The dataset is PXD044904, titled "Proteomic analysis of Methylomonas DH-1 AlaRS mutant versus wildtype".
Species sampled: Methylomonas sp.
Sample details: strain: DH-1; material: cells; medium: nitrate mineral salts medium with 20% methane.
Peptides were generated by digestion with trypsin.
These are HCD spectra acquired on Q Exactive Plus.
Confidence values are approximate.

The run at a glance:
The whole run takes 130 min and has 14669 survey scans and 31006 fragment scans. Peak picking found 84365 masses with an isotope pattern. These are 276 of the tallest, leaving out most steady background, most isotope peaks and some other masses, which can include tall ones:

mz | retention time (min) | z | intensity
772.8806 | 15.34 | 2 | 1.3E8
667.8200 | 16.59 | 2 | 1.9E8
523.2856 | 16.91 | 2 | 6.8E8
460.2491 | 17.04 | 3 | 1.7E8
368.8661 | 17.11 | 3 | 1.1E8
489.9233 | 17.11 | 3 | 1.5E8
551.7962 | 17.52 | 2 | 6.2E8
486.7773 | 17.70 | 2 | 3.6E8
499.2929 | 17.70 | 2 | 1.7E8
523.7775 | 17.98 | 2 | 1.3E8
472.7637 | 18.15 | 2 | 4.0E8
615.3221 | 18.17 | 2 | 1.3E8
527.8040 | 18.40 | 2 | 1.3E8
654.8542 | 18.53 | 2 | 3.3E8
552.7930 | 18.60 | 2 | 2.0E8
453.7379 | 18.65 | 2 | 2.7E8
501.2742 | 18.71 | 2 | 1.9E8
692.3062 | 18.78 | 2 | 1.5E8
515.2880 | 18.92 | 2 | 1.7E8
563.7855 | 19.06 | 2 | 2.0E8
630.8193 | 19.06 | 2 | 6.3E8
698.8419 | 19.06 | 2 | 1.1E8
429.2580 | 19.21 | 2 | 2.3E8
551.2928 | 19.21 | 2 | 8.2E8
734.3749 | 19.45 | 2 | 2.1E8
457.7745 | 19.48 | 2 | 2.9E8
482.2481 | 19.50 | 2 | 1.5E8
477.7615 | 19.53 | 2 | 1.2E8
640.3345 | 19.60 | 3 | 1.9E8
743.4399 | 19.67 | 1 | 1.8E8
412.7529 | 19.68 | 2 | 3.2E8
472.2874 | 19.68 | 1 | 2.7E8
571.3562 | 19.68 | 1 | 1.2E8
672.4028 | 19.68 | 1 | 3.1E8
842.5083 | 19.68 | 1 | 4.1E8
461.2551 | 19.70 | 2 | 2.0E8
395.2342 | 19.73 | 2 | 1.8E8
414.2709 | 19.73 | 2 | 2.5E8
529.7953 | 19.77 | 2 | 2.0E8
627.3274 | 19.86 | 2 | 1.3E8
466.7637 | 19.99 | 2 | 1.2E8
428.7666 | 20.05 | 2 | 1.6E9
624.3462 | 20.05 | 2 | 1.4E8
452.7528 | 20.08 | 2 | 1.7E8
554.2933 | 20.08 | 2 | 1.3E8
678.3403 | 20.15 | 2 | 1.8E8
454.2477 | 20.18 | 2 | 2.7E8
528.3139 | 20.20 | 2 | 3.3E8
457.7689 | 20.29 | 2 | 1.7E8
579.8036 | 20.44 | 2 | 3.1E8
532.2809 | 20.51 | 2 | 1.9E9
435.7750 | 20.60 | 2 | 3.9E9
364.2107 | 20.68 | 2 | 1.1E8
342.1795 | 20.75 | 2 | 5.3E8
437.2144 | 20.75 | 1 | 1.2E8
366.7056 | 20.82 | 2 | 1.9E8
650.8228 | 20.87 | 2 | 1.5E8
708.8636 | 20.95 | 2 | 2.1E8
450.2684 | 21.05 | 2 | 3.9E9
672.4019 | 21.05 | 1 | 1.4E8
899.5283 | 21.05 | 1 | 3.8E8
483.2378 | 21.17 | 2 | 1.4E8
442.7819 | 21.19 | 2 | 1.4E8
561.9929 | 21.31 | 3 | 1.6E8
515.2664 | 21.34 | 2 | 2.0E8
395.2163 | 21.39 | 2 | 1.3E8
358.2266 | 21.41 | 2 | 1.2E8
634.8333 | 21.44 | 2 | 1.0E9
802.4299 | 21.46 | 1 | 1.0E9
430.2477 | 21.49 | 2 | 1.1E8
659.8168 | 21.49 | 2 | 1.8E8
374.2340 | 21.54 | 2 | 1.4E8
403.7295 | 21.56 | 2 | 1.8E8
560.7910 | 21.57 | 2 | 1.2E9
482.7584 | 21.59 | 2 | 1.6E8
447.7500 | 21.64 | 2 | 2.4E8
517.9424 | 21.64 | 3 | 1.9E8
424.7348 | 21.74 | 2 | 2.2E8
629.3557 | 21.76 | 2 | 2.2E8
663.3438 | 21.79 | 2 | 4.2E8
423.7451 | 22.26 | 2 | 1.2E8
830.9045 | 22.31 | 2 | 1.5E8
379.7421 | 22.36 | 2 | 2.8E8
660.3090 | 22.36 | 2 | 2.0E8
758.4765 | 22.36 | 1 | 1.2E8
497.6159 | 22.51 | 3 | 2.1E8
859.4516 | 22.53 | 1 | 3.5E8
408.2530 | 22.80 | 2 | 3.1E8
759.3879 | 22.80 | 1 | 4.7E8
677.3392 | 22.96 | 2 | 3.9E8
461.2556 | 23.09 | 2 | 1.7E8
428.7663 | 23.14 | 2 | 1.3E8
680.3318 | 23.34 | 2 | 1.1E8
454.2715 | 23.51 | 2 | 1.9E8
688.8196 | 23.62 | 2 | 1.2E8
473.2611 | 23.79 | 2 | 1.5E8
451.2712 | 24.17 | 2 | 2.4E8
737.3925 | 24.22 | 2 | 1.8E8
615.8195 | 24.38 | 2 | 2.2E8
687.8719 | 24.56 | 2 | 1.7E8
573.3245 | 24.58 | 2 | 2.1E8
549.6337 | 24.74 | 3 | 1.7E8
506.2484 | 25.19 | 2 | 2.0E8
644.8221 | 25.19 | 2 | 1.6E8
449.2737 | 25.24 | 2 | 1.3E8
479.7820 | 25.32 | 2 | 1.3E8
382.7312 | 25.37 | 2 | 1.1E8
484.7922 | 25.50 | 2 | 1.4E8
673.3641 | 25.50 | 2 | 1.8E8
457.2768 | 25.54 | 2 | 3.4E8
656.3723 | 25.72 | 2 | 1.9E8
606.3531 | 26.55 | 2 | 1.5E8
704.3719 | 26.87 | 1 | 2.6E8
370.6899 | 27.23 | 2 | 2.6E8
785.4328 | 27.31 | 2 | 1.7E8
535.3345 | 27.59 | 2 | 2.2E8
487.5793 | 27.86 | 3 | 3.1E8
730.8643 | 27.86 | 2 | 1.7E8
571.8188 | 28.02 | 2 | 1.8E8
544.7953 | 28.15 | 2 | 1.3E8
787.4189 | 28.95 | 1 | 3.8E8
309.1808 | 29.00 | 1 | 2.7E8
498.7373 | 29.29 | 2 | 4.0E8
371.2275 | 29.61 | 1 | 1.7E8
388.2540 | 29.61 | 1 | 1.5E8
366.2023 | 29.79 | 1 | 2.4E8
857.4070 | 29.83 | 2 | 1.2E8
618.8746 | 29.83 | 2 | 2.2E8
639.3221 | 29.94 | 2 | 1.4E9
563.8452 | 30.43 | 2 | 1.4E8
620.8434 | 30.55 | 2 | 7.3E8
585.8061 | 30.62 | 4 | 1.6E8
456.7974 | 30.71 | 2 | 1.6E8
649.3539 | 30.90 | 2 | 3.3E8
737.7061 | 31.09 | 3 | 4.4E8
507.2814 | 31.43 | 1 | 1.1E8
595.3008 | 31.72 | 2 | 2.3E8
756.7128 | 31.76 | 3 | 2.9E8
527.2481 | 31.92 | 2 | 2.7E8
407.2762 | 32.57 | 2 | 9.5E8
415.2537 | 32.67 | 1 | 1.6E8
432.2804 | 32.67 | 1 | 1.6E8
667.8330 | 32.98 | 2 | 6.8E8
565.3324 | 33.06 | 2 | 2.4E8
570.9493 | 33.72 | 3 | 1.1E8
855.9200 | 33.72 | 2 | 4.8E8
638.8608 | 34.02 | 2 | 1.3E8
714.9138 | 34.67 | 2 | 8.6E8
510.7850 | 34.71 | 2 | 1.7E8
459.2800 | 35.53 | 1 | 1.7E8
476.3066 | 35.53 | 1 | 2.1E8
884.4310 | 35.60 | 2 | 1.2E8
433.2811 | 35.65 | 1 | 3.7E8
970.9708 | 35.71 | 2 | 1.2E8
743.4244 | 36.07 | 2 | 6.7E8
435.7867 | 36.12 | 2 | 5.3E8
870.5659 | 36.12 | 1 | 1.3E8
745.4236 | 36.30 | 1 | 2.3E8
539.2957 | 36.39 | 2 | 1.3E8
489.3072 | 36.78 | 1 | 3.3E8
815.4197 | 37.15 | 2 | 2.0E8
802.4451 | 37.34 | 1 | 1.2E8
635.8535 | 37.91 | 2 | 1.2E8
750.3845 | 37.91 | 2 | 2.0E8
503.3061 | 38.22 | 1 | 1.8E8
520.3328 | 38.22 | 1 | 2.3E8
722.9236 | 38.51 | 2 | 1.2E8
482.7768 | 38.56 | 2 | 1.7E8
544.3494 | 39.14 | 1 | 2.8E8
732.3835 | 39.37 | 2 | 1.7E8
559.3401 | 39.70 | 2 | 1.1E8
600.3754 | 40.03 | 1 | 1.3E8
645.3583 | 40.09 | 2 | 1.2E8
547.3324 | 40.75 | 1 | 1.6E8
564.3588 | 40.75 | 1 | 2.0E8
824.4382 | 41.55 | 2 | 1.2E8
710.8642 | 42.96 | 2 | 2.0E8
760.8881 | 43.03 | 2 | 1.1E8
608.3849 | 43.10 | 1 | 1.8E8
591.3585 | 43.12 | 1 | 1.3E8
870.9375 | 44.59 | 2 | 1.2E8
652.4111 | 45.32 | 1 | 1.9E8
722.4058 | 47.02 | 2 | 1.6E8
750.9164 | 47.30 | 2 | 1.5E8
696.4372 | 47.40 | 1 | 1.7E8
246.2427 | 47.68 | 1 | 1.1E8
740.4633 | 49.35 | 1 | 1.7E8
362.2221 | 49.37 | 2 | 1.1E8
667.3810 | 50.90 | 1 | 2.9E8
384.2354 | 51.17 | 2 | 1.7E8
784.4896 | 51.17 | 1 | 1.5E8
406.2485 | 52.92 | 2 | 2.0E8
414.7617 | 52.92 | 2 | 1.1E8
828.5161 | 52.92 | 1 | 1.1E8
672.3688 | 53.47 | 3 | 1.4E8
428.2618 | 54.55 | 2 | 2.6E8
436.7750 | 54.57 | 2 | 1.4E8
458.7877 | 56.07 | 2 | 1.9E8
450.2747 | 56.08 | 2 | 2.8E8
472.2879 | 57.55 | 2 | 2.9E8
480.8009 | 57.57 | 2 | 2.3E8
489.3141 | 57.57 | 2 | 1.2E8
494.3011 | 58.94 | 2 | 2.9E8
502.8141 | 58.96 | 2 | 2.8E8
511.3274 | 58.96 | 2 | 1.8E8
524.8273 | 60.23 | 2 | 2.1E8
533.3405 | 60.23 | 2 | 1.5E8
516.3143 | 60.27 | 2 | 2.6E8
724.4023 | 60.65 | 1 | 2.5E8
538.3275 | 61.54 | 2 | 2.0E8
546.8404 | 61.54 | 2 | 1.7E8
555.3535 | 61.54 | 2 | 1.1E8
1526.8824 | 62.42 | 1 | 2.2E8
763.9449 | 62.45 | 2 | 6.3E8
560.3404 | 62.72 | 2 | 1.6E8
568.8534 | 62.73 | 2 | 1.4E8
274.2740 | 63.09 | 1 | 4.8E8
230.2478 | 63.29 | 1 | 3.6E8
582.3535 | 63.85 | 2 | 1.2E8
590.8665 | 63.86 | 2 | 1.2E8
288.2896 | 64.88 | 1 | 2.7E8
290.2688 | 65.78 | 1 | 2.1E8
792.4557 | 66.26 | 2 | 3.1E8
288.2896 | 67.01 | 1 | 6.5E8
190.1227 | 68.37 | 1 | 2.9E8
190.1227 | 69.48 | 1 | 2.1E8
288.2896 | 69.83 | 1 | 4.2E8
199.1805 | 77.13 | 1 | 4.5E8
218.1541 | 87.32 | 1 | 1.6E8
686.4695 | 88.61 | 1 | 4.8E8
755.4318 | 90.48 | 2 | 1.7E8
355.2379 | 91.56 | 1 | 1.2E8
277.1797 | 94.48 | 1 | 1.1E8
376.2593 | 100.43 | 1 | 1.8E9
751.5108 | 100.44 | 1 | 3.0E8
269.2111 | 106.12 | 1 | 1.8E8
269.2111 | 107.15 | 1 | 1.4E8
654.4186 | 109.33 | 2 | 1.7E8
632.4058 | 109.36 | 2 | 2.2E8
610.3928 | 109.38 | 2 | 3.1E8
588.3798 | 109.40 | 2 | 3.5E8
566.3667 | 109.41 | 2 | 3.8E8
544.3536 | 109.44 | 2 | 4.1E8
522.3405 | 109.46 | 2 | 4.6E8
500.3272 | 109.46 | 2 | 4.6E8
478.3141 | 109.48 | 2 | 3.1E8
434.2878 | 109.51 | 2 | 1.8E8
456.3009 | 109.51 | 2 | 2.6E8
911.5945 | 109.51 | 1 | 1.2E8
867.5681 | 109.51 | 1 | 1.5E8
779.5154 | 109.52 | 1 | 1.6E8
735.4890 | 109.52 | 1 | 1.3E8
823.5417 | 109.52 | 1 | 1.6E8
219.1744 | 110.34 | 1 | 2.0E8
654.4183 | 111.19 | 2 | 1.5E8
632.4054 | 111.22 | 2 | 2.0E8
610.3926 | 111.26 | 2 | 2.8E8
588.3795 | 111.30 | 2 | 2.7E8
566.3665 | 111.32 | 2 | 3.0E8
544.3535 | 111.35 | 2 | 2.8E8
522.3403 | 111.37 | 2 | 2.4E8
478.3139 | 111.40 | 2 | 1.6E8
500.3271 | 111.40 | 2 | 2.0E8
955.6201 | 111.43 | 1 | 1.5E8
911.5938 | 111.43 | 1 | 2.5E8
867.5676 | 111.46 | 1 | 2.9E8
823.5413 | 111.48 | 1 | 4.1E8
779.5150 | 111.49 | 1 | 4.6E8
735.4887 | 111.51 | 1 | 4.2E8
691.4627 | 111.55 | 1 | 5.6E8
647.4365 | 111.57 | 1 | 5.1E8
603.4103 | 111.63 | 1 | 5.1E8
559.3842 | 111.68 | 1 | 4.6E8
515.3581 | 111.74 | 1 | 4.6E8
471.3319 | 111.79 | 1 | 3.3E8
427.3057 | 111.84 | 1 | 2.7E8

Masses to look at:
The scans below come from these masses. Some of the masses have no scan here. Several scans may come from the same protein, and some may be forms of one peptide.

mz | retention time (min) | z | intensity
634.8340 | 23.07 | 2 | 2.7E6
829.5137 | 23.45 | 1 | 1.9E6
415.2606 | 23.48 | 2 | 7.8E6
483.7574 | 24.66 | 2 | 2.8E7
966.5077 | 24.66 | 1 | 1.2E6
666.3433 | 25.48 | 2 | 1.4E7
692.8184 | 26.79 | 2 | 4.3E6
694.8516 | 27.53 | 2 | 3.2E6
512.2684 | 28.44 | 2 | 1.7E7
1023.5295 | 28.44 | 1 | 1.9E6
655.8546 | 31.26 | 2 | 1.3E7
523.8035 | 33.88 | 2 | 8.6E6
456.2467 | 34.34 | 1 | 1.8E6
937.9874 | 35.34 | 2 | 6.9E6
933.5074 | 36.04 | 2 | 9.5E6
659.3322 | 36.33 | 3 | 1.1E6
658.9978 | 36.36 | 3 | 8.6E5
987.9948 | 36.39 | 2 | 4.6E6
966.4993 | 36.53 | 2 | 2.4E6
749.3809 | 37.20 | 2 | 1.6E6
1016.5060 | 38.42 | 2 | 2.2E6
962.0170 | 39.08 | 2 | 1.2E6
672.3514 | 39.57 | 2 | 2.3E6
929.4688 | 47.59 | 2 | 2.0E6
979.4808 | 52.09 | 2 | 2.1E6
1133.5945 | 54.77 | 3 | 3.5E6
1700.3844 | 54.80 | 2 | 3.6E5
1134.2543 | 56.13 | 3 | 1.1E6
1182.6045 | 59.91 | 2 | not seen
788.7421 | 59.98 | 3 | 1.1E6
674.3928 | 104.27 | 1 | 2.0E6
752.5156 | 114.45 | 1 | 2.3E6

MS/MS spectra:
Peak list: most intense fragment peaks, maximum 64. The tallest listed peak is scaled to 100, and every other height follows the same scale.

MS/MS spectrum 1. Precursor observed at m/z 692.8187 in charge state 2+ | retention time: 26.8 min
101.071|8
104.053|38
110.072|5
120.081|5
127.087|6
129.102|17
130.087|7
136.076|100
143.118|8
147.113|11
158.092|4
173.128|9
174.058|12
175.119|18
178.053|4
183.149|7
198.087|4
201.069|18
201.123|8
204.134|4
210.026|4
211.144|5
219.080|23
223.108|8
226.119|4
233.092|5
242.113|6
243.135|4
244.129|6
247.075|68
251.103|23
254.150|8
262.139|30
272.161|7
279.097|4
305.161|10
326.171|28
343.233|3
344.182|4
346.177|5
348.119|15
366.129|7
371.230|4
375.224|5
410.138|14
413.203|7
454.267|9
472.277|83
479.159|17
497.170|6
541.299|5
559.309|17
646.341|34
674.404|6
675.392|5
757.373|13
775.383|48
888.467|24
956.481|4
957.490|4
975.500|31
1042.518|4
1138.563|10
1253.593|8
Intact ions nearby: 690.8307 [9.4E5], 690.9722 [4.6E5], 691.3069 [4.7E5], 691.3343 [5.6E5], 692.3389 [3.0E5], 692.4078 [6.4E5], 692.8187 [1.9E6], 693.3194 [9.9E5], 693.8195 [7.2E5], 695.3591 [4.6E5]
Assigned peaks:
mz,ion
104.053,imm. M
129.102,y1-H2O
130.087,y1-NH3
136.076,imm. Y
147.113,y1
173.128,internal-SI-CO
183.149,internal-PL-CO
201.123,internal-SI
211.144,internal-PL
219.080,a2
223.108,internal-YS-CO
233.092,internal-YS-H2O
243.135,internal-IE
244.129,y2-H2O
247.075,b2
251.103,internal-YS
262.139,y2
279.097,internal-DY
326.171,internal-PLD
348.119,internal-DYS-H2O
366.129,internal-DYS
375.224,y3
410.138,b3
413.203,internal-SPLD
454.267,y4-H2O
472.277,y4
479.159,b4-H2O
497.170,b4
541.299,y5-H2O
559.309,y5
646.341,y6
757.373,y7-H2O
775.383,y7
888.467,y8
957.490,y9-H2O
975.500,y9
1138.563,y10
1253.593,y11
Interpretation: MDYSIESSPLDK 99%
Protein: Probable cytosol aminopeptidase (pepA, A0A291IQ07, Methylomonas koyamae)

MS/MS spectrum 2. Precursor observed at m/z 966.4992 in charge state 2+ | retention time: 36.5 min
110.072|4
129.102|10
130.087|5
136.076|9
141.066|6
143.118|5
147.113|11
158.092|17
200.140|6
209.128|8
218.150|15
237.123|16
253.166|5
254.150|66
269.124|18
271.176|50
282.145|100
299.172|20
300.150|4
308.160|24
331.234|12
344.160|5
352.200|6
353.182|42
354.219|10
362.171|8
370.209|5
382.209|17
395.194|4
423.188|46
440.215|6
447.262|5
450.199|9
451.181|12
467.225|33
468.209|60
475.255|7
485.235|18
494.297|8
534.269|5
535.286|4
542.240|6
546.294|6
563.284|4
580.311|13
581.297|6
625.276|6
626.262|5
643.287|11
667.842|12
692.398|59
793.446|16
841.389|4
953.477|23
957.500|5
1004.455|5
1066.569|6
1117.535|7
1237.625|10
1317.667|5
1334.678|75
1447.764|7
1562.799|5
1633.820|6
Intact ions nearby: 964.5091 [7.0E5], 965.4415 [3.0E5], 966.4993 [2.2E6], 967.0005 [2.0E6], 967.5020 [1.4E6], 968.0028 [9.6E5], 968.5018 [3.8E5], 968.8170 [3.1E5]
Assigned peaks: none made
Interpretation: no reliable match

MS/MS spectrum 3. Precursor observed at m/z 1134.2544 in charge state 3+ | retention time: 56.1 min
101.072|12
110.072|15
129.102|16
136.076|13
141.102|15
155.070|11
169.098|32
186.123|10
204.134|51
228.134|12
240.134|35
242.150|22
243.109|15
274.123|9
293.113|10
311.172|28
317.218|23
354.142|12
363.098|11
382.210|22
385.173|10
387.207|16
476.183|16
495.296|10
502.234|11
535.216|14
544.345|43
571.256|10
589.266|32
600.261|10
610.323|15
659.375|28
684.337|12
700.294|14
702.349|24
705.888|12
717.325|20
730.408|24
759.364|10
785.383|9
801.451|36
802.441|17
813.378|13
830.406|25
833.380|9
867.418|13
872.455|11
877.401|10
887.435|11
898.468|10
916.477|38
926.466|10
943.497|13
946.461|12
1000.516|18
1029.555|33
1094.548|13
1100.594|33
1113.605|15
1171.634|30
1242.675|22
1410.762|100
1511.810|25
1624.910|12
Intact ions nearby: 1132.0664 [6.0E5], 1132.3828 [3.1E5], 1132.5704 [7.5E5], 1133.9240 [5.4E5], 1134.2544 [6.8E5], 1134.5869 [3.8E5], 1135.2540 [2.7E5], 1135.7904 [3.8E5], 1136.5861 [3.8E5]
Assigned peaks:
mz,ion
101.072,imm. Q
129.102,y1-H2O
136.076,imm. Y
141.102,internal-PA-CO
169.098,internal-PA
186.123,y2-H2O
204.134,y2
228.134,internal-GGL
240.134,internal-PAA
242.150,b2
243.109,internal-NQ
274.123,internal-C(+57.02)L
293.113,internal-YE
311.172,b3-H2O
317.218,y3
363.098,internal-SDC(+57.02)
382.210,internal-PAAAA
387.207,internal-C(+57.02)LL
476.183,internal-SDC(+57.02)L
495.296,internal-PAAAAL
502.234,internal-DC(+57.02)LL
535.216,internal-YENQ
544.345,y6
659.375,y7
700.294,b6-NH3
705.888,y16++
717.325,b6
730.408,y8
801.451,y9
813.378,b7-NH3
830.406,b7
898.468,y10-H2O
916.477,y10
926.466,b8-NH3
943.497,b8
1000.516,b9
1029.555,y11
1100.594,y12
1113.605,b10
1171.634,y13
1242.675,y14
1410.762,y16
1511.810,y17
1624.910,y18
Interpretation: LQSDC(+57.02)LLLGIYENQQLTPAAAALDAAN(+0.98)GGLIGK at M+1 90%
Protein: Probable cytosol aminopeptidase (pepA, A0A291IQ07, Methylomonas koyamae)

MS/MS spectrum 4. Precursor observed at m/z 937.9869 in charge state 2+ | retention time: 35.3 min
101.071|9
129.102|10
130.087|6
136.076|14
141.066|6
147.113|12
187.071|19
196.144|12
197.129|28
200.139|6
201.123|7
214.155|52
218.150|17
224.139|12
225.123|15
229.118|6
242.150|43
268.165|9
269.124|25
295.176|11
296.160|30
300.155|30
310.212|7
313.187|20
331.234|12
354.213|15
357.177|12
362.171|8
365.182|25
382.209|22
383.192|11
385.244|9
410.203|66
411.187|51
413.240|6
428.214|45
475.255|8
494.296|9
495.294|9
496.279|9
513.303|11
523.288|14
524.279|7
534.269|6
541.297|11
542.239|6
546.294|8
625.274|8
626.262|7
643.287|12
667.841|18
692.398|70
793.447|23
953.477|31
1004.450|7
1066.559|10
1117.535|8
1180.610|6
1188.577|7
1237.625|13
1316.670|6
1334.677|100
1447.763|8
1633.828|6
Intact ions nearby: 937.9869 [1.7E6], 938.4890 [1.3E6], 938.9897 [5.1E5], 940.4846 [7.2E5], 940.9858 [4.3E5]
Assigned peaks:
mz,ion
101.071,a1
129.102,y1-H2O
130.087,y1-NH3
136.076,imm. Y
147.113,y1
187.071,internal-AD
200.139,y2-H2O
201.123,y2-NH3
214.155,a2
218.150,y2
224.139,b2-H2O
225.123,b2-NH3
229.118,internal-DL
242.150,b2
268.165,internal-LPG
269.124,internal-PGN
295.176,b3-H2O
296.160,b3-NH3
300.155,internal-LAD
313.187,b3
331.234,y3
362.171,internal-PTY
382.209,internal-LPGN
383.192,internal-DLPG
410.203,b4-H2O
411.187,b4-NH3
413.240,internal-LADL
428.214,b4
475.255,internal-PTYL
494.296,y4
513.303,a5
523.288,b5-H2O
541.297,b5
542.239,internal-PGNIC(+57.02)
546.294,internal-PTYLA
643.287,internal-PGNIC(+57.02)T
667.841,y12++
692.398,y6
793.447,y7
953.477,y8
1066.559,y9
1180.610,y10
1237.625,y11
1316.670,y12-H2O
1334.677,y12
1447.763,y13
1633.828,y15
Interpretation: QLADLPGNIC(+57.02)TPTYLAK 99%
Protein: Probable cytosol aminopeptidase (pepA, A0A291IQ07, Methylomonas koyamae)

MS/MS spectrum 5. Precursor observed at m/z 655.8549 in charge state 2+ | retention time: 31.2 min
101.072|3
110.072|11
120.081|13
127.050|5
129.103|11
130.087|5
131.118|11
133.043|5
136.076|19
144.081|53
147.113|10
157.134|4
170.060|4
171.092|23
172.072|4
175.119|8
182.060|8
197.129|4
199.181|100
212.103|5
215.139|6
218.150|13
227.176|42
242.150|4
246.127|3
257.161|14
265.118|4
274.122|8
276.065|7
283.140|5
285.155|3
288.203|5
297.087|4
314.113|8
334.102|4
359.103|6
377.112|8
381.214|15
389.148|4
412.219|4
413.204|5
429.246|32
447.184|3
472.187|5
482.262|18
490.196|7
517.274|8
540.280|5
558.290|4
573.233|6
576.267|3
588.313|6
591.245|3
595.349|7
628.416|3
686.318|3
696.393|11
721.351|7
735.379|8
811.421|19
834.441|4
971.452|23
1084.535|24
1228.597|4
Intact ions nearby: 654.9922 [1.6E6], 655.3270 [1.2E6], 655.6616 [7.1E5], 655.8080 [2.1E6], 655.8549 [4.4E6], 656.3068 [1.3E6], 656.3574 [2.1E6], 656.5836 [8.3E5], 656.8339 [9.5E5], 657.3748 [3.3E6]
Assigned peaks:
mz,ion
129.103,y1-H2O
130.087,y1-NH3
133.043,imm. C(cam)
136.076,imm. Y
147.113,y1
197.129,internal-TL-H2O
199.181,a2
215.139,internal-TL
218.150,y2
227.176,b2
246.127,internal-LC(+57.02)-CO
265.118,internal-TY
274.122,internal-LC(+57.02)
276.065,internal-C(+57.02)D
359.103,internal-C(+57.02)DT-H2O
377.112,internal-C(+57.02)DT
381.214,y3
389.148,internal-LC(+57.02)D
482.262,y4
490.196,internal-LC(+57.02)DT
595.349,y5
696.393,y6
811.421,y7
971.452,y8
1084.535,y9
Interpretation: LILC(+57.02)DTLTYAK 99%
Protein: Probable cytosol aminopeptidase (pepA, A0A291IQ07, Methylomonas koyamae)

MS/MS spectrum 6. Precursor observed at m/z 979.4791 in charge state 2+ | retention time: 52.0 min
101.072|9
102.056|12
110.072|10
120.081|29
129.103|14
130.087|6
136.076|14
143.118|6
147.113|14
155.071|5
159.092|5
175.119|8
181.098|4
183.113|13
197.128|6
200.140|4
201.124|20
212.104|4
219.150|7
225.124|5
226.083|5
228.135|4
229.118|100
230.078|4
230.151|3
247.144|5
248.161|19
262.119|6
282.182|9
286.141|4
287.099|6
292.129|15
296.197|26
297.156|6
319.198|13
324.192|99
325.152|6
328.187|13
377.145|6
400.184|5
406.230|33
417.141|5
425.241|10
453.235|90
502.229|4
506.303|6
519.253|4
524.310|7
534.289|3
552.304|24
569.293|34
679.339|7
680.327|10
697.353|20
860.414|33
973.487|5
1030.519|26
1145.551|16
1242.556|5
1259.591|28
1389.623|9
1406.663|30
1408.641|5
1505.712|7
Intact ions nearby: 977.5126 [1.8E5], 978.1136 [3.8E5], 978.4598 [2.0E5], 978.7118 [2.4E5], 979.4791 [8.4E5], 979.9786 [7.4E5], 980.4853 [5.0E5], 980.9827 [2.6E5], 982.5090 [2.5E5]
Assigned peaks:
mz,ion
101.072,imm. Q
102.056,imm. E
120.081,imm. F
129.103,y1-H2O
130.087,y1-NH3
136.076,imm. Y
147.113,y1
197.128,a2
201.124,internal-VE-CO
219.150,internal-VF-CO
225.124,b2
229.118,internal-VE
230.078,internal-ND
230.151,y2-H2O
247.144,internal-VF
248.161,y2
262.119,internal-FN
286.141,internal-DGL
287.099,internal-NDG
292.129,internal-YQ
296.197,a3
319.198,y3
324.192,b3
328.187,internal-VEV
377.145,internal-FND
400.184,internal-NDGL
406.230,y4
425.241,a4
453.235,b4
524.310,a5
534.289,b5-H2O
552.304,b5
569.293,y5
679.339,y6-H2O
680.327,y6-NH3
697.353,y6
860.414,y7
1030.519,y9
1145.551,y10
1242.556,y11-NH3
1259.591,y11
1389.623,y12-NH3
1406.663,y12
Interpretation: (-17.03)-QIVEVFNDGLYQYSATK 99%
Protein: Probable cytosol aminopeptidase (pepA, A0A291IQ07, Methylomonas koyamae)

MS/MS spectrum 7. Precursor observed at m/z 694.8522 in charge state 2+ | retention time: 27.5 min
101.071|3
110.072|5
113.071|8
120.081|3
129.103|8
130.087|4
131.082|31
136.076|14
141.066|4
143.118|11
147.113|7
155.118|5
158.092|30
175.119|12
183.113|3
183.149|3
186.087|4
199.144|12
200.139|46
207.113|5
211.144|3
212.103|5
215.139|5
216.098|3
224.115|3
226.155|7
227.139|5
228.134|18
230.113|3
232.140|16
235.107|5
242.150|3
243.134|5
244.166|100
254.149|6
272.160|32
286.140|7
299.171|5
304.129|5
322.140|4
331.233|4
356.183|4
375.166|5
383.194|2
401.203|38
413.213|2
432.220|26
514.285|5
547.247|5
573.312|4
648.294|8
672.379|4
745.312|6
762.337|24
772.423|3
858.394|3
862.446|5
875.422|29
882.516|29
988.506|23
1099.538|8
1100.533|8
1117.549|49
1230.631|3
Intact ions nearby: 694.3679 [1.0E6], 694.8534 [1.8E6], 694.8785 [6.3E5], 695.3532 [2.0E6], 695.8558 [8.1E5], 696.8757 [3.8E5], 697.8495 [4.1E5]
Assigned peaks:
mz,ion
131.082,a1
158.092,y1-NH3
175.119,y1
200.139,internal-LN-CO
215.139,internal-IE-CO
216.098,internal-NT
228.134,internal-LN
232.140,y2
243.134,internal-IE
244.166,a2
254.149,b2-H2O
272.160,b2
383.194,b3-H2O
401.203,b3
432.220,y4
514.285,b4
547.247,y5
648.294,y6
745.312,y7-NH3
762.337,y7
858.394,y8-NH3
875.422,y8
988.506,y9
1099.538,y10-H2O
1100.533,y10-H2O M+1
1117.549,y10
1230.631,y11
Interpretation: (+57.02)-TIEILNTDAEGR 75%; else other 25%
Protein: Probable cytosol aminopeptidase (pepA, A0A291IQ07, Methylomonas koyamae), if the peptide is right

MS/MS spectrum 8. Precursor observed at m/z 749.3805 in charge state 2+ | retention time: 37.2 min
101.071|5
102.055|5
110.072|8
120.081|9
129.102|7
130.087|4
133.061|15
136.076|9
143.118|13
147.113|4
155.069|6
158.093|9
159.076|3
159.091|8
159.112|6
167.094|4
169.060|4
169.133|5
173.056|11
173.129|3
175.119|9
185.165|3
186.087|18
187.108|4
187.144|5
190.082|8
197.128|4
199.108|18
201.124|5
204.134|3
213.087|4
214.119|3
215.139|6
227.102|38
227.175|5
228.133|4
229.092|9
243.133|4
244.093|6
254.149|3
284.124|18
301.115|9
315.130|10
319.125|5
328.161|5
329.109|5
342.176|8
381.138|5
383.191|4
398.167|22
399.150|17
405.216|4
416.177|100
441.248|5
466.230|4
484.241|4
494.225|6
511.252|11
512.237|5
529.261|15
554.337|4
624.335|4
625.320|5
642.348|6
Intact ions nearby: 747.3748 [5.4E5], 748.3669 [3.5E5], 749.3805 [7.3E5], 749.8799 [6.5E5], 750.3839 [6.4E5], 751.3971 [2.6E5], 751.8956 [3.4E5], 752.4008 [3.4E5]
Assigned peaks:
mz,ion
102.055,imm. E
133.061,y1
158.093,a2
169.060,b2-NH3
173.056,y2-NH3
186.087,b2
187.144,internal-TL-CO
190.082,y2
197.128,internal-TL-H2O
199.108,internal-PE-CO
214.119,internal-VN
215.139,internal-TL
227.102,internal-PE
227.175,internal-LL
228.133,internal-NL
229.092,internal-NN
284.124,internal-PEG
301.115,y3-H2O
315.130,b3
319.125,y3
328.161,internal-VNN
342.176,internal-NNL
398.167,b4-H2O
399.150,b4-NH3
416.177,b4
441.248,internal-LVNN
511.252,b5-H2O
512.237,b5-NH3
529.261,b5
624.335,b6-H2O
625.320,b6-NH3
642.348,b6
Interpretation: NAETLLVNNLPEGN 98%
Protein: Probable cytosol aminopeptidase (pepA, A0A291IQ07, Methylomonas koyamae)

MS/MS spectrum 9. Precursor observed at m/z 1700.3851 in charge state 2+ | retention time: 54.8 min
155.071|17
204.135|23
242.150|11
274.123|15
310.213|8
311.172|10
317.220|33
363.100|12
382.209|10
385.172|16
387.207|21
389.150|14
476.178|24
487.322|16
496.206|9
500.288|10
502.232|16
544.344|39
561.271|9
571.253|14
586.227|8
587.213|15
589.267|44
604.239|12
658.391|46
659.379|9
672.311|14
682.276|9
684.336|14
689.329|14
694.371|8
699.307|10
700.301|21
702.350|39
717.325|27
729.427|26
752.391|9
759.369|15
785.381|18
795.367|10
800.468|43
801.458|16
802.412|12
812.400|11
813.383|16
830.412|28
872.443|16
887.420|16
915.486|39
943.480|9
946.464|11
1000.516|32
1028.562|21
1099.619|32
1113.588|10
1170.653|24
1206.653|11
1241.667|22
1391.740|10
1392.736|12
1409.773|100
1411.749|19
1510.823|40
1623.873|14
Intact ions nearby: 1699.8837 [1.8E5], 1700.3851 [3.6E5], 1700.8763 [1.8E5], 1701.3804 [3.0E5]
Assigned peaks:
mz,ion
204.135,y2
242.150,b2
274.123,internal-C(+57.02)L
311.172,b3-H2O
317.220,y3
363.100,internal-SDC(+57.02)
382.209,internal-PAAAA
387.207,internal-C(+57.02)LL
389.150,internal-DC(+57.02)L
476.178,internal-SDC(+57.02)L
487.322,y5
500.288,internal-C(+57.02)LLL
502.232,internal-DC(+57.02)LL
544.344,y6
586.227,b5-H2O
587.213,b5-NH3
604.239,b5
658.391,y7
689.329,a6
699.307,b6-H2O
700.301,b6-NH3
717.325,b6
729.427,y8
800.468,y9
802.412,a7
812.400,b7-H2O
813.383,b7-NH3
830.412,b7
915.486,y10
943.480,b8
1000.516,b9
1028.562,y11
1099.619,y12
1113.588,b10
1170.653,y13
1241.667,y14
1391.740,y16-H2O
1392.736,y16-NH3
1409.773,y16
1510.823,y17
Interpretation: LQSDC(+57.02)LLLGIYENQQLTPAAAALDAANGGLIGK at M+1 95%
Protein: Probable cytosol aminopeptidase (pepA, A0A291IQ07, Methylomonas koyamae)

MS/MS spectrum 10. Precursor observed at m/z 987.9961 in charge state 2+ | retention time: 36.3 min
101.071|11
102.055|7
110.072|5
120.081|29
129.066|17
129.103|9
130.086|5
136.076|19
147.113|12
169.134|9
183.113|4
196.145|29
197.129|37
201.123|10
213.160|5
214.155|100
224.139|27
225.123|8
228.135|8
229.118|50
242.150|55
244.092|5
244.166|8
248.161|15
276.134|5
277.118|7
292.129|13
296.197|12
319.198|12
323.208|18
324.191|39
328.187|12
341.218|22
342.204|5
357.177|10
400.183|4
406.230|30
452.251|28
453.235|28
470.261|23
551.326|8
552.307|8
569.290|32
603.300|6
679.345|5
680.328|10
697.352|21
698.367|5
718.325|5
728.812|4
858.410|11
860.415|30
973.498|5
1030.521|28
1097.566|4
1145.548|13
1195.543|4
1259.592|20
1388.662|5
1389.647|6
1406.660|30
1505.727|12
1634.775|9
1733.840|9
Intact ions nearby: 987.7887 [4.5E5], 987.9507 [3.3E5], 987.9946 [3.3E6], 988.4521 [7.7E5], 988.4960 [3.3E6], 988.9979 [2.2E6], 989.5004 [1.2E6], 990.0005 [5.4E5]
Compared with scan 6, this peptide measures about 17.03 Da heavier. Shared peaks include that scan's y4, y5, y6, y7, y9, y10, y11 and y12. Moved by the same mass: that scan's b3 to 341.218, b4 to 470.261.
Assigned peaks:
mz,ion
101.071,a1
102.055,imm. E
120.081,imm. F
129.103,y1-H2O
130.086,y1-NH3
136.076,imm. Y
147.113,y1
201.123,internal-VE-CO
213.160,internal-IV
214.155,a2
224.139,b2-H2O
225.123,b2-NH3
229.118,internal-VE
242.150,b2
248.161,y2
292.129,internal-YQ
319.198,y3
323.208,b3-H2O
324.191,b3-NH3
328.187,internal-VEV
341.218,b3
342.204,internal-IVE
400.183,internal-NDGL
406.230,y4
452.251,b4-H2O
453.235,b4-NH3
470.261,b4
552.307,b5-NH3
569.290,y5
679.345,y6-H2O
680.328,y6-NH3
697.352,y6
858.410,y15-H2O++
860.415,y7
973.498,y8
1030.521,y9
1097.566,b10-H2O
1145.548,y10
1259.592,y11
1406.660,y12
1505.727,y13
1634.775,y14
1733.840,y15
Interpretation: QIVEVFNDGLYQYSATK 99%
Protein: Probable cytosol aminopeptidase (pepA, A0A291IQ07, Methylomonas koyamae)

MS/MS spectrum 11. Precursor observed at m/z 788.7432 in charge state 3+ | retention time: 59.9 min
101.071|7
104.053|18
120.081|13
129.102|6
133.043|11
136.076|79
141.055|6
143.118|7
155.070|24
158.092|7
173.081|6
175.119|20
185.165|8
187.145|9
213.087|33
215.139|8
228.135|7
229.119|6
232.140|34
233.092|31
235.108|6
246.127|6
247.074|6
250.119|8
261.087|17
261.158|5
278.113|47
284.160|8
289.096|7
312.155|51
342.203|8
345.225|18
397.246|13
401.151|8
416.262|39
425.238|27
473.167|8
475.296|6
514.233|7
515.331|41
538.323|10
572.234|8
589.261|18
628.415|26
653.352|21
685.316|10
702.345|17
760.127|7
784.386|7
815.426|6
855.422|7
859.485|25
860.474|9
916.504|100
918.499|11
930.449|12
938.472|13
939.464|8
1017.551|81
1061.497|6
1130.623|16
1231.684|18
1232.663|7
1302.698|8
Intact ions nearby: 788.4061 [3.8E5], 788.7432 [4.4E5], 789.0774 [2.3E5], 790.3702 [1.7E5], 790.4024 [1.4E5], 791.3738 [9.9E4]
Assigned peaks:
mz,ion
104.053,imm. M
133.043,imm. C(cam)
136.076,imm. Y
158.092,y1-NH3
175.119,y1
187.145,internal-TL-CO
213.087,internal-PD
215.139,internal-TL
229.119,internal-ID
232.140,y2
247.074,internal-DM
250.119,a2
261.087,b2-NH3
278.113,b2
289.096,internal-GAC(+57.02)
312.155,internal-PDV
342.203,internal-IID
345.225,y3
416.262,y4
425.238,internal-PDVI
473.167,b4-NH3
515.331,y5
538.323,internal-PDVII
572.234,b5-NH3
589.261,b5
628.415,y6
653.352,internal-PDVIID
685.316,b6-NH3
702.345,b6
815.426,b7
859.485,y8
916.504,y9
930.449,b8
1017.551,y10
1061.497,b9
1231.684,y12
Interpretation: YNPDVIIDMATLTGAC(+57.02)IVALGR at M+1 99%
Protein: Probable cytosol aminopeptidase (pepA, A0A291IQ07, Methylomonas koyamae)

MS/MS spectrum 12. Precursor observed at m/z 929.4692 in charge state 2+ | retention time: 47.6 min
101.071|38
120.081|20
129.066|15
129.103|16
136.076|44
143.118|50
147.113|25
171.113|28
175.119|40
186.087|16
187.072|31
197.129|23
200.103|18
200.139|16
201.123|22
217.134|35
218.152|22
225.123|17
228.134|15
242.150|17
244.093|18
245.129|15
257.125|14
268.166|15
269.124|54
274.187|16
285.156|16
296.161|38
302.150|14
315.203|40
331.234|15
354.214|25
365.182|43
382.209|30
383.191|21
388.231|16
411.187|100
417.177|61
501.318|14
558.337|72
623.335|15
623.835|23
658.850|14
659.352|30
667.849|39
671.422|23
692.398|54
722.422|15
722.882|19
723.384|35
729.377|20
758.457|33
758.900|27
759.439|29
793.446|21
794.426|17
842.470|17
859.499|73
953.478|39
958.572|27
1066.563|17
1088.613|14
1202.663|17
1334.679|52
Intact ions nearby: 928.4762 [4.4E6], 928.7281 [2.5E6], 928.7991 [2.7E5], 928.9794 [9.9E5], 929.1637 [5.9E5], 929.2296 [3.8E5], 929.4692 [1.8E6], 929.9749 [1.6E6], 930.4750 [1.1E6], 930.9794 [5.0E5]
Relative to scan 4, the neutral mass is about 17.04 Da lighter. Recurring here: that scan's y2, y3, y6, y7, y8, y9, y12 and y12++. Moved by the same mass: scan 4's b4 to 411.187.
Assigned peaks:
mz,ion
101.071,imm. Q
129.103,y1-H2O
136.076,imm. Y
147.113,y1
197.129,a2
200.139,y2-H2O
201.123,y2-NH3
218.152,y2
225.123,b2
268.166,a3
269.124,internal-PGN
285.156,internal-GNI
296.161,b3
331.234,y3
382.209,internal-LPGN
383.191,a4
411.187,b4
667.849,y12++
692.398,y6
793.446,y7
953.478,y8
1066.563,y9
1334.679,y12
Interpretation: (-17.03)-QLADLPGNIC(+57.02)TPTYLAK 90%
Protein: Probable cytosol aminopeptidase (pepA, A0A291IQ07, Methylomonas koyamae)

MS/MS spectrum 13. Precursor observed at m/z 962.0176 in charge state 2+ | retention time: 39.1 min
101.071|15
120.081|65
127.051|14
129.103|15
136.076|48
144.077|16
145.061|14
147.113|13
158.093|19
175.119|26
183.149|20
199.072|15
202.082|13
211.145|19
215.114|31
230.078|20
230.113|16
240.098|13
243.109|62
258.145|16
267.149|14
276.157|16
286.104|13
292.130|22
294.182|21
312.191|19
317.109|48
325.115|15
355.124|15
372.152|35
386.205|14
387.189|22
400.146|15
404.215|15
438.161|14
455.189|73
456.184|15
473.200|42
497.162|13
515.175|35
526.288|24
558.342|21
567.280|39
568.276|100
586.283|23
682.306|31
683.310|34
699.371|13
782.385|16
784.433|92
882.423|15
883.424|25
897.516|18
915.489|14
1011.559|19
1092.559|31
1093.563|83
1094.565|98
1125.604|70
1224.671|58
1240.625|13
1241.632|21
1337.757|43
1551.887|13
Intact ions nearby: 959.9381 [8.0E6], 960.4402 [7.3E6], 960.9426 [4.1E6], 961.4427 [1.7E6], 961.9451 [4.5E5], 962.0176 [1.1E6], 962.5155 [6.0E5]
Assigned peaks:
mz,ion
144.077,a1
158.093,y1-NH3
175.119,y1
183.149,internal-LP-CO
211.145,internal-LP
215.114,a2
243.109,b2
355.124,b3-NH3
372.152,b3
455.189,b4-H2O
473.200,b4
558.342,y5
568.276,b5-H2O
586.283,b5
699.371,b6
784.433,y7
897.516,y8
1011.559,y9
1125.604,y10
1224.671,y11
1337.757,y12
1551.887,y14
Interpretation: (+57.02)-NAETLLVNNLPEGNIVR 70%; else other 30%
Protein: Probable cytosol aminopeptidase (pepA, A0A291IQ07, Methylomonas koyamae), if the peptide is right

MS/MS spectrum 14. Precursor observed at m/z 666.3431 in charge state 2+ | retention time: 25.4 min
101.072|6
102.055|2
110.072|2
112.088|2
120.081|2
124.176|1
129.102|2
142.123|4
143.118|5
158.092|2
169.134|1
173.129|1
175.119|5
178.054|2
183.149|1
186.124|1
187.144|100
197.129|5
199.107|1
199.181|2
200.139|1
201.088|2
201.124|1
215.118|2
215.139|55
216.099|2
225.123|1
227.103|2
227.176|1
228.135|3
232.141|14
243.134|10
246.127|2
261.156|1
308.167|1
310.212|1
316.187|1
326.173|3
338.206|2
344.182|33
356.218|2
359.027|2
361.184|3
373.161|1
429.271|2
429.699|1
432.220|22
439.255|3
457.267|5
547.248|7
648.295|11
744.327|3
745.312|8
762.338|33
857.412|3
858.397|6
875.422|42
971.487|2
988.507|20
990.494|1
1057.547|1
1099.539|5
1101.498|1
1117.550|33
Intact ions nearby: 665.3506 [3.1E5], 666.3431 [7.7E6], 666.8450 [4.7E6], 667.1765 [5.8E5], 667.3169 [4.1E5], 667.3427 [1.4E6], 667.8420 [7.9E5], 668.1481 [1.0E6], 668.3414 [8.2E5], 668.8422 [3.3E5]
Assigned peaks:
mz,ion
102.055,imm. E
112.088,imm. R-NH3
158.092,y1-NH3
175.119,y1
187.144,a2
197.129,b2-H2O
199.181,internal-IL-CO
200.139,internal-LN-CO
201.088,internal-AE
215.139,b2
216.099,internal-NT
225.123,internal-IE-H2O
227.176,internal-IL
228.135,internal-LN
232.141,y2
243.134,internal-IE
316.187,a3
326.173,b3-H2O
338.206,internal-IEI-H2O
344.182,b3
356.218,internal-IEI
361.184,y3
373.161,y7-NH3++
429.271,a4
429.699,y8-NH3++
432.220,y4
439.255,b4-H2O
457.267,b4
547.248,y5
648.295,y6
744.327,y7-H2O
745.312,y7-NH3
762.338,y7
857.412,y8-H2O
858.397,y8-NH3
875.422,y8
988.507,y9
1099.539,y10-H2O
1117.550,y10
Interpretation: TIEILNTDAEGR 99%
Protein: Probable cytosol aminopeptidase (pepA, A0A291IQ07, Methylomonas koyamae)

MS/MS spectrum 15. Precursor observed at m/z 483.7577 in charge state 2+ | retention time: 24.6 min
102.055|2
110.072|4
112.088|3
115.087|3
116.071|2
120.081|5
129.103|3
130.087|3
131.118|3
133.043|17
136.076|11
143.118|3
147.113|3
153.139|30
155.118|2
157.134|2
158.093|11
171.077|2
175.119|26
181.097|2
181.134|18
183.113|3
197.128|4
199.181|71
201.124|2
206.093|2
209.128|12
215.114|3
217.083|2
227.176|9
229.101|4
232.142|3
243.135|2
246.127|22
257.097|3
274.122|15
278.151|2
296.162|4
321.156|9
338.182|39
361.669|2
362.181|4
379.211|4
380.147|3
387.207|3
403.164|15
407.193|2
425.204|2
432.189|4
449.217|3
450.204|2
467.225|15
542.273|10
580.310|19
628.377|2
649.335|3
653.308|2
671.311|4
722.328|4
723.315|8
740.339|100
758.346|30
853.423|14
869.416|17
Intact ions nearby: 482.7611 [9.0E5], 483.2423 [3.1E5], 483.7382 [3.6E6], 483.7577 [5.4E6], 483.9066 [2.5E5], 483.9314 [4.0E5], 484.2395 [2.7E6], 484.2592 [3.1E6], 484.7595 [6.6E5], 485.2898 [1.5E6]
Assigned peaks:
mz,ion
102.055,imm. E
112.088,imm. R-NH3
133.043,imm. C(cam)
136.076,imm. Y
158.093,y1-NH3
175.119,y1
199.181,a2
227.176,b2
243.135,internal-LE
246.127,internal-IC(+57.02)-CO
274.122,internal-IC(+57.02)
321.156,y2-NH3
338.182,y2
361.669,y5-H2O++
387.207,b3
403.164,internal-C(+57.02)LE
449.217,y3-H2O
467.225,y3
580.310,y4
722.328,y5-H2O
723.315,y5-NH3
740.339,y5
853.423,y6
Interpretation: LIC(+57.02)LEYR 99%
Protein: Probable cytosol aminopeptidase (pepA, A0A291IQ07, Methylomonas koyamae)

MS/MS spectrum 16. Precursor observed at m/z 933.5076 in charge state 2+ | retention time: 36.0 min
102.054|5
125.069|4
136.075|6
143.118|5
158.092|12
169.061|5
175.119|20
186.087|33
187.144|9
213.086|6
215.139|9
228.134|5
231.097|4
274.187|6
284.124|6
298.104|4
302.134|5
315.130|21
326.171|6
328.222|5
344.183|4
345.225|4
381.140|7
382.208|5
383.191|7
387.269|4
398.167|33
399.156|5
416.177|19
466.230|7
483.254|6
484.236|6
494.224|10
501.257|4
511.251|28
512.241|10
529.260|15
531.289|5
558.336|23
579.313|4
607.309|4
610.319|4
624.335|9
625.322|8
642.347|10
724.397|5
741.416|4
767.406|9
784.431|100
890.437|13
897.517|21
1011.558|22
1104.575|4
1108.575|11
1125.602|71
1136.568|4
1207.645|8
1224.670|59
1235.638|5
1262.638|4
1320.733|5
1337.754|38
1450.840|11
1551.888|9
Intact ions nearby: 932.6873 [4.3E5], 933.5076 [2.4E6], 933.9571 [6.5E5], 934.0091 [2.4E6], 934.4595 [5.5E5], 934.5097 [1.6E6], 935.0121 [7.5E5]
Against scan 8, this peptide measures about 368.25 Da heavier. Recurring here: that scan's b2, b3, b4, b5 and b6. Moved by the same mass: scan 8's y2 to 558.336 (y5 here).
Assigned peaks:
mz,ion
102.054,imm. E
158.092,a2
169.061,b2-NH3
175.119,y1
186.087,b2
187.144,internal-TL-CO
213.086,internal-ET-H2O
215.139,internal-TL
228.134,internal-NL
231.097,internal-ET
274.187,y2
284.124,internal-PEG
298.104,b3-NH3
302.134,internal-AET
315.130,b3
326.171,internal-ETL-H2O
328.222,internal-TLL
344.183,internal-ETL
387.269,y3
398.167,b4-H2O
399.156,b4-NH3
416.177,b4
511.251,b5-H2O
529.260,b5
558.336,y5
610.319,internal-PEGNIV
624.335,b6-H2O
625.322,b6-NH3
642.347,b6
741.416,b7
767.406,y7-NH3
784.431,y7
897.517,y8
1011.558,y9
1108.575,y10-NH3
1125.602,y10
1207.645,y11-NH3
1224.670,y11
1320.733,y12-NH3
1337.754,y12
1450.840,y13
1551.888,y14
Interpretation: NAETLLVNNLPEGNIVR 99%
Protein: Probable cytosol aminopeptidase (pepA, A0A291IQ07, Methylomonas koyamae)

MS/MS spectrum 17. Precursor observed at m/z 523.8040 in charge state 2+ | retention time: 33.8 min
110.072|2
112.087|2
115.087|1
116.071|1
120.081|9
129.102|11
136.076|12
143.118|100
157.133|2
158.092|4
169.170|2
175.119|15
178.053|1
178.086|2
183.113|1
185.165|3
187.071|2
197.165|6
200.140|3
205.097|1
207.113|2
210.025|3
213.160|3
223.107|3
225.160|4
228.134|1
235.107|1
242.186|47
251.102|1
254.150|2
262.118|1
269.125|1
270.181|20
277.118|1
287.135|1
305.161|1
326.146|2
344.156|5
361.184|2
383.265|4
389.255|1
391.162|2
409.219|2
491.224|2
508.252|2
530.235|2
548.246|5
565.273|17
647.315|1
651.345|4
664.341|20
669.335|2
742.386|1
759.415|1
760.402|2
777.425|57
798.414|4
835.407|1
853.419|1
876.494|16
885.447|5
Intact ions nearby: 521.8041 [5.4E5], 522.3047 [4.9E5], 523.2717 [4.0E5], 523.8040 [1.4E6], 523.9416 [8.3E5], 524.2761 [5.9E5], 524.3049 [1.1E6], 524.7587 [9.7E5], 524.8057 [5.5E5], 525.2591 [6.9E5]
Assigned peaks:
mz,ion
112.087,imm. R-NH3
120.081,imm. F
143.118,a1
158.092,y1-NH3
175.119,y1
185.165,internal-VL-CO
187.071,internal-GE
205.097,internal-GF
213.160,internal-VL
242.186,a2
262.118,internal-GFG
270.181,b2
287.135,y2-NH3
344.156,y3-NH3
361.184,y3
383.265,b3
391.162,internal-GFGE
491.224,y4-NH3
508.252,y4
548.246,y5-NH3
565.273,y5
647.315,y6-NH3
664.341,y6
759.415,y7-H2O
760.402,y7-NH3
777.425,y7
876.494,y8
Interpretation: (+57.02)-IVLVGFGER 75%; else (+57.02)-LVLVGFGER 15%; else other 10%
I/L variants: identical fragment masses.
Protein: Probable cytosol aminopeptidase (pepA, A0A291IQ07, Methylomonas koyamae)

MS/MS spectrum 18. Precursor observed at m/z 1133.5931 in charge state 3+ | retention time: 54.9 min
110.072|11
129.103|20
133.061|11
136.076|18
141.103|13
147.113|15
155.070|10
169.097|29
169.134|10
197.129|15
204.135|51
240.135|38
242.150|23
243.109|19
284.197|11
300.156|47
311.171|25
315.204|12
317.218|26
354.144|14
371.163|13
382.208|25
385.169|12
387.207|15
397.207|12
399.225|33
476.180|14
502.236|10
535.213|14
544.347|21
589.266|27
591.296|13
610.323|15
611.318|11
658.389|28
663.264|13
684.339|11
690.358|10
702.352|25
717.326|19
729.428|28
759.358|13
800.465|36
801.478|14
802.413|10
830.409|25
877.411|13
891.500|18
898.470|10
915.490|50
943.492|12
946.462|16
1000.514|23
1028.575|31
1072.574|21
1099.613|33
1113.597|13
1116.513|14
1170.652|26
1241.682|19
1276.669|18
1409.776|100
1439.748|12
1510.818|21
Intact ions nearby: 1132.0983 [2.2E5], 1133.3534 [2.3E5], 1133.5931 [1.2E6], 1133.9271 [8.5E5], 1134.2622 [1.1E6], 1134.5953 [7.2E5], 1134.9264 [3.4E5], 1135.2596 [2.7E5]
Assigned peaks:
mz,ion
129.103,y1-H2O
136.076,imm. Y
141.103,internal-PA-CO
147.113,y1
169.097,internal-PA
204.135,y2
240.135,internal-PAA
242.150,b2
243.109,internal-NQ
284.197,internal-LLG
300.156,internal-ALD
311.171,b3-H2O
317.218,y3
382.208,internal-PAAAA
387.207,internal-C(+57.02)LL
476.180,internal-SDC(+57.02)L
502.236,internal-DC(+57.02)LL
535.213,internal-YENQ
544.347,y6
658.389,y7
717.326,b6
729.428,y8
800.465,y9
802.413,a7
830.409,b7
898.470,y10-NH3
915.490,y10
943.492,b8
1000.514,b9
1028.575,y11
1099.613,y12
1113.597,b10
1170.652,y13
1241.682,y14
1276.669,b11
1409.776,y16
1510.818,y17
Interpretation: LQSDC(+57.02)LLLGIYENQQLTPAAAALDAANGGLIGK 99%
Protein: Probable cytosol aminopeptidase (pepA, A0A291IQ07, Methylomonas koyamae)

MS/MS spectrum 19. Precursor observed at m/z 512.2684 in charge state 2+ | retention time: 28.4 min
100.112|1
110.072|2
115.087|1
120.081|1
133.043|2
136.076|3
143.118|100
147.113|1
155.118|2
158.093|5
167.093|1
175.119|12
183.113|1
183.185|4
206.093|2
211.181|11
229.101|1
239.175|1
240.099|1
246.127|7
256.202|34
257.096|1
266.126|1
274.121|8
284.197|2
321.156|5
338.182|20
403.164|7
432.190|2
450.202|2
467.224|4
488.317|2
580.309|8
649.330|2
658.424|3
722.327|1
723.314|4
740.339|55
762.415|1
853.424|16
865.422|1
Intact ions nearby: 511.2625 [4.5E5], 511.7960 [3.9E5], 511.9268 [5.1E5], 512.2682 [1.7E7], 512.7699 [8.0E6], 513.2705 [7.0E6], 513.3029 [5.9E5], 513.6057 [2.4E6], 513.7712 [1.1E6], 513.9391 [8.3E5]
Against scan 15, the neutral mass is about 57.02 Da heavier. Recurring here: scan 15's y1, y2, y3, y4, y5 and y6. Shifted by that mass: that scan's b2 to 284.197.
Assigned peaks:
mz,ion
133.043,imm. C(cam)
136.076,imm. Y
143.118,a1
158.093,y1-NH3
175.119,y1
246.127,internal-IC(+57.02)-CO
256.202,a2
274.121,internal-IC(+57.02)
284.197,b2
321.156,y2-NH3
338.182,y2
403.164,internal-C(+57.02)LE
450.202,y3-NH3
467.224,y3
580.309,y4
722.327,y5-H2O
723.314,y5-NH3
740.339,y5
853.424,y6
Interpretation: (+57.02)-LIC(+57.02)LEYR 85%; else other 15%
Protein: Probable cytosol aminopeptidase (pepA, A0A291IQ07, Methylomonas koyamae)

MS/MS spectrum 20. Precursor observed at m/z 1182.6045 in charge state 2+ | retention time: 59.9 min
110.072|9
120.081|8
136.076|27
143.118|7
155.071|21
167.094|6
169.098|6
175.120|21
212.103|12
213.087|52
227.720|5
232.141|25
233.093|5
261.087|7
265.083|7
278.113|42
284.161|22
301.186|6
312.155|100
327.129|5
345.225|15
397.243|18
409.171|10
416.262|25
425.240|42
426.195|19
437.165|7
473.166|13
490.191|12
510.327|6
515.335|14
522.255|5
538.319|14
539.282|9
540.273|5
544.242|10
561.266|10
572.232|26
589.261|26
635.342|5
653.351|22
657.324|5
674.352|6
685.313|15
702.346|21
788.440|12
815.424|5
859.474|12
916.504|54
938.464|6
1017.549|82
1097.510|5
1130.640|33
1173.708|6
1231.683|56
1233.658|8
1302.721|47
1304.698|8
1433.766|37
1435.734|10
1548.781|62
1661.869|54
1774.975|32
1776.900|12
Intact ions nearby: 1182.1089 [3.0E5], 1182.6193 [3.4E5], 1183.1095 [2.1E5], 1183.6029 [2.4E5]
Assigned peaks:
mz,ion
136.076,imm. Y
175.120,y1
212.103,internal-NP
213.087,internal-PD
232.141,y2
261.087,b2-NH3
278.113,b2
312.155,internal-PDV
327.129,internal-NPD
345.225,y3
416.262,y4
425.240,internal-PDVI
426.195,internal-NPDV
473.166,b4-NH3
490.191,b4
515.335,y5
561.266,a5
572.232,b5-NH3
589.261,b5
653.351,internal-PDVIID
674.352,a6
685.313,b6-NH3
702.346,b6
788.440,y7
815.424,b7
859.474,y8
916.504,y9
1017.549,y10
1130.640,y11
1231.683,y12
1302.721,y13
1433.766,y14
1548.781,y15
1661.869,y16
1774.975,y17
Interpretation: YNPDVIIDMATLTGAC(+57.02)IVALGR at M+1 99%
Protein: Probable cytosol aminopeptidase (pepA, A0A291IQ07, Methylomonas koyamae)

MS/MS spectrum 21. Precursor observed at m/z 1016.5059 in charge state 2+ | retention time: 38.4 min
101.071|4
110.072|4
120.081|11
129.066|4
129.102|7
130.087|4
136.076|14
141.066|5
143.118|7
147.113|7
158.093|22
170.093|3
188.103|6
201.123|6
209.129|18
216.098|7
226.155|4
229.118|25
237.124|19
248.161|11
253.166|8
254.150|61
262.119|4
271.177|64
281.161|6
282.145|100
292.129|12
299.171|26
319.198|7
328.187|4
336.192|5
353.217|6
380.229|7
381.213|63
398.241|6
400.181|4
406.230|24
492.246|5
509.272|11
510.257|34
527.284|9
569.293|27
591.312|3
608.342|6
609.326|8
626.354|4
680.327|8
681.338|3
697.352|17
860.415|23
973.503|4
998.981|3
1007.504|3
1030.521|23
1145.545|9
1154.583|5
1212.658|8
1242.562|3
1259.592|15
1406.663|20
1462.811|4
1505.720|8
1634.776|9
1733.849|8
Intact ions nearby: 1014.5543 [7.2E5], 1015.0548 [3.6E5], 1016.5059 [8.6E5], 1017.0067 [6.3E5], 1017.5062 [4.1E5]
Assigned peaks: none made
Interpretation: no peptide assigned

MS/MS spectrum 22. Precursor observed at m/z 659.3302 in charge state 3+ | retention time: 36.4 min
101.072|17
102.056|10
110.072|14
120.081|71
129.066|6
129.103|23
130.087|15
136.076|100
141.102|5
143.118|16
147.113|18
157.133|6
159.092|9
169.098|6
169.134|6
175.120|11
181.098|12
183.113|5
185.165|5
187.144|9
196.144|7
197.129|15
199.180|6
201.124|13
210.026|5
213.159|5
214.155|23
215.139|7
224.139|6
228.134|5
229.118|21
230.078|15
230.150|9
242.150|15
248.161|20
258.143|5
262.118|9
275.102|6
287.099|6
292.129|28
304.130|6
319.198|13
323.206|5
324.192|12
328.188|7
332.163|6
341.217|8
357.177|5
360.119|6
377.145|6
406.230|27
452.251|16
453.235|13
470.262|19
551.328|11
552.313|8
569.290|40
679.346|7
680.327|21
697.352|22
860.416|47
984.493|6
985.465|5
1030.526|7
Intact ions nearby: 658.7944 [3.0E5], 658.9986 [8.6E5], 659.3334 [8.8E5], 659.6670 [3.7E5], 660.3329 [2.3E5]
Assigned peaks:
mz,ion
101.072,a1
102.056,imm. E
120.081,imm. F
129.103,y1-H2O
130.087,y1-NH3
136.076,imm. Y
147.113,y1
185.165,internal-IV-CO
201.124,internal-VE-CO
213.159,internal-IV
214.155,a2
224.139,b2-H2O
229.118,internal-VE
230.078,internal-ND
230.150,y2-H2O
242.150,b2
248.161,y2
262.118,internal-FN
287.099,internal-NDG
292.129,internal-YQ
319.198,y3
323.206,b3-H2O
324.192,b3-NH3
328.188,internal-VEV
341.217,b3
377.145,internal-FND
406.230,y4
452.251,b4-H2O
453.235,b4-NH3
470.262,b4
569.290,y5
679.346,y6-H2O
680.327,y6-NH3
697.352,y6
860.416,y7
985.465,b9-NH3
1030.526,y9
Interpretation: QIVEVFNDGLYQYSATK at M+1 95%
Protein: Probable cytosol aminopeptidase (pepA, A0A291IQ07, Methylomonas koyamae)

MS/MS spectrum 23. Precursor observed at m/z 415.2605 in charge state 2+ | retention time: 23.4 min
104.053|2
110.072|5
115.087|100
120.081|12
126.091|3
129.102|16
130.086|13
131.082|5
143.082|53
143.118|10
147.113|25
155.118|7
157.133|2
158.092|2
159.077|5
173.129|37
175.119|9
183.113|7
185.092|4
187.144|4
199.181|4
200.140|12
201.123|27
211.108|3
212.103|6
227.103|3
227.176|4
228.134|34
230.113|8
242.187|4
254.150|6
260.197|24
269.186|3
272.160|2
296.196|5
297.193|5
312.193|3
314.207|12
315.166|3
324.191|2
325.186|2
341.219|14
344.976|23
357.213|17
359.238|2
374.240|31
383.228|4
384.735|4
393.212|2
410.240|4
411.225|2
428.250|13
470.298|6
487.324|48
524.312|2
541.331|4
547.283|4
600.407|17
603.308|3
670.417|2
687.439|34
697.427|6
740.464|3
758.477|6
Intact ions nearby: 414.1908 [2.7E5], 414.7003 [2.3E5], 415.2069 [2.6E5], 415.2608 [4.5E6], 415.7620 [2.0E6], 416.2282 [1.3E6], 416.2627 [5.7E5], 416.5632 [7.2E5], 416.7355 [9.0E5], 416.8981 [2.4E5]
Assigned peaks:
mz,ion
115.087,a2
129.102,y1-H2O
130.086,y1-NH3
131.082,internal-AS-CO
143.082,b2
147.113,y1
159.077,internal-AS
173.129,internal-SL-CO
183.113,internal-SL-H2O
199.181,internal-LL-CO
200.140,internal-LN-CO
201.123,internal-SL
212.103,b3-H2O
227.176,internal-LL
228.134,internal-LN
230.113,b3
242.187,y2-H2O
254.150,internal-ASL-H2O
260.197,y2
272.160,internal-ASL
296.196,internal-SLL-H2O
314.207,internal-SLL
325.186,b4-H2O
341.219,internal-LLN
357.213,y3-NH3
374.240,y3
428.250,internal-SLLN
470.298,y4-NH3
487.324,y4
600.407,y5
670.417,y6-NH3
687.439,y6
740.464,y7-H2O
758.477,y7
Interpretation: AASLLNLK 99%
Protein: Probable cytosol aminopeptidase (pepA, A0A291IQ07, Methylomonas koyamae)

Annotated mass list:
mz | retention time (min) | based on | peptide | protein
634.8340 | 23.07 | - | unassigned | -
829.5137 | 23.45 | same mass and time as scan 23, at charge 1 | AASLLNLK | pepA
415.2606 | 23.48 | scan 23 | AASLLNLK | pepA
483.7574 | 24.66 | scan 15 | LIC(+57.02)LEYR | pepA
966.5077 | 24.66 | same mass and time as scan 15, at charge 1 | LIC(+57.02)LEYR | pepA
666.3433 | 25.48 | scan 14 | TIEILNTDAEGR | pepA
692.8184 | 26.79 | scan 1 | MDYSIESSPLDK | pepA
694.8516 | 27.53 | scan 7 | (+57.02)-TIEILNTDAEGR (uncertain) | pepA, if the peptide is right
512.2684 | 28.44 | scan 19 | (+57.02)-LIC(+57.02)LEYR | pepA
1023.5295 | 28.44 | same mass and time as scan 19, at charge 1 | (+57.02)-LIC(+57.02)LEYR | pepA
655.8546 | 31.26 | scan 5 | LILC(+57.02)DTLTYAK | pepA
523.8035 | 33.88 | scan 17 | (+57.02)-IVLVGFGER (I or L uncertain) | pepA
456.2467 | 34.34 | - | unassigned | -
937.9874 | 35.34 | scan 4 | QLADLPGNIC(+57.02)TPTYLAK | pepA
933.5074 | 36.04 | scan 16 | NAETLLVNNLPEGNIVR | pepA
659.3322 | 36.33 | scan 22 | QIVEVFNDGLYQYSATK at M+1 | pepA
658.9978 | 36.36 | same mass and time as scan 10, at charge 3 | QIVEVFNDGLYQYSATK | pepA
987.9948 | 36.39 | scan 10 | QIVEVFNDGLYQYSATK | pepA
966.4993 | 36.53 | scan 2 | unassigned | -
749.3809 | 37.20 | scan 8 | NAETLLVNNLPEGN | pepA
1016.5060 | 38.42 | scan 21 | unassigned | -
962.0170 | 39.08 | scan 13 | (+57.02)-NAETLLVNNLPEGNIVR (uncertain) | pepA, if the peptide is right
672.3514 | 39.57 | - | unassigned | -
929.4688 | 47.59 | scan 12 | (-17.03)-QLADLPGNIC(+57.02)TPTYLAK | pepA
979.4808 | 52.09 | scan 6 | (-17.03)-QIVEVFNDGLYQYSATK | pepA
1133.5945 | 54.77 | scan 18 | LQSDC(+57.02)LLLGIYENQQLTPAAAALDAANGGLIGK | pepA
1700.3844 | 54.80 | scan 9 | LQSDC(+57.02)LLLGIYENQQLTPAAAALDAANGGLIGK at M+1 | pepA
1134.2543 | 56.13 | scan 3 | LQSDC(+57.02)LLLGIYENQQLTPAAAALDAAN(+0.98)GGLIGK at M+1 | pepA
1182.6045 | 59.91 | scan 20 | YNPDVIIDMATLTGAC(+57.02)IVALGR at M+1 | pepA
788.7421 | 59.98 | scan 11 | YNPDVIIDMATLTGAC(+57.02)IVALGR at M+1 | pepA
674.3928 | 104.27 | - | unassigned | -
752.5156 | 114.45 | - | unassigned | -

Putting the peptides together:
- Scans 1, 3, 4, 5, 6, 8, 9, 10, 11, 12, 14, 15, 16, 17, 18, 19, 20, 22 and 23: 12 peptides of Probable cytosol aminopeptidase (pepA, A0A291IQ07, Methylomonas koyamae). These scans cover residues 1-45, 56-81, 128-144, 186-202, 245-251, 301-308, 340-362 and 364-385 of its 494 residues. Scans 7 and 13 may belong here too.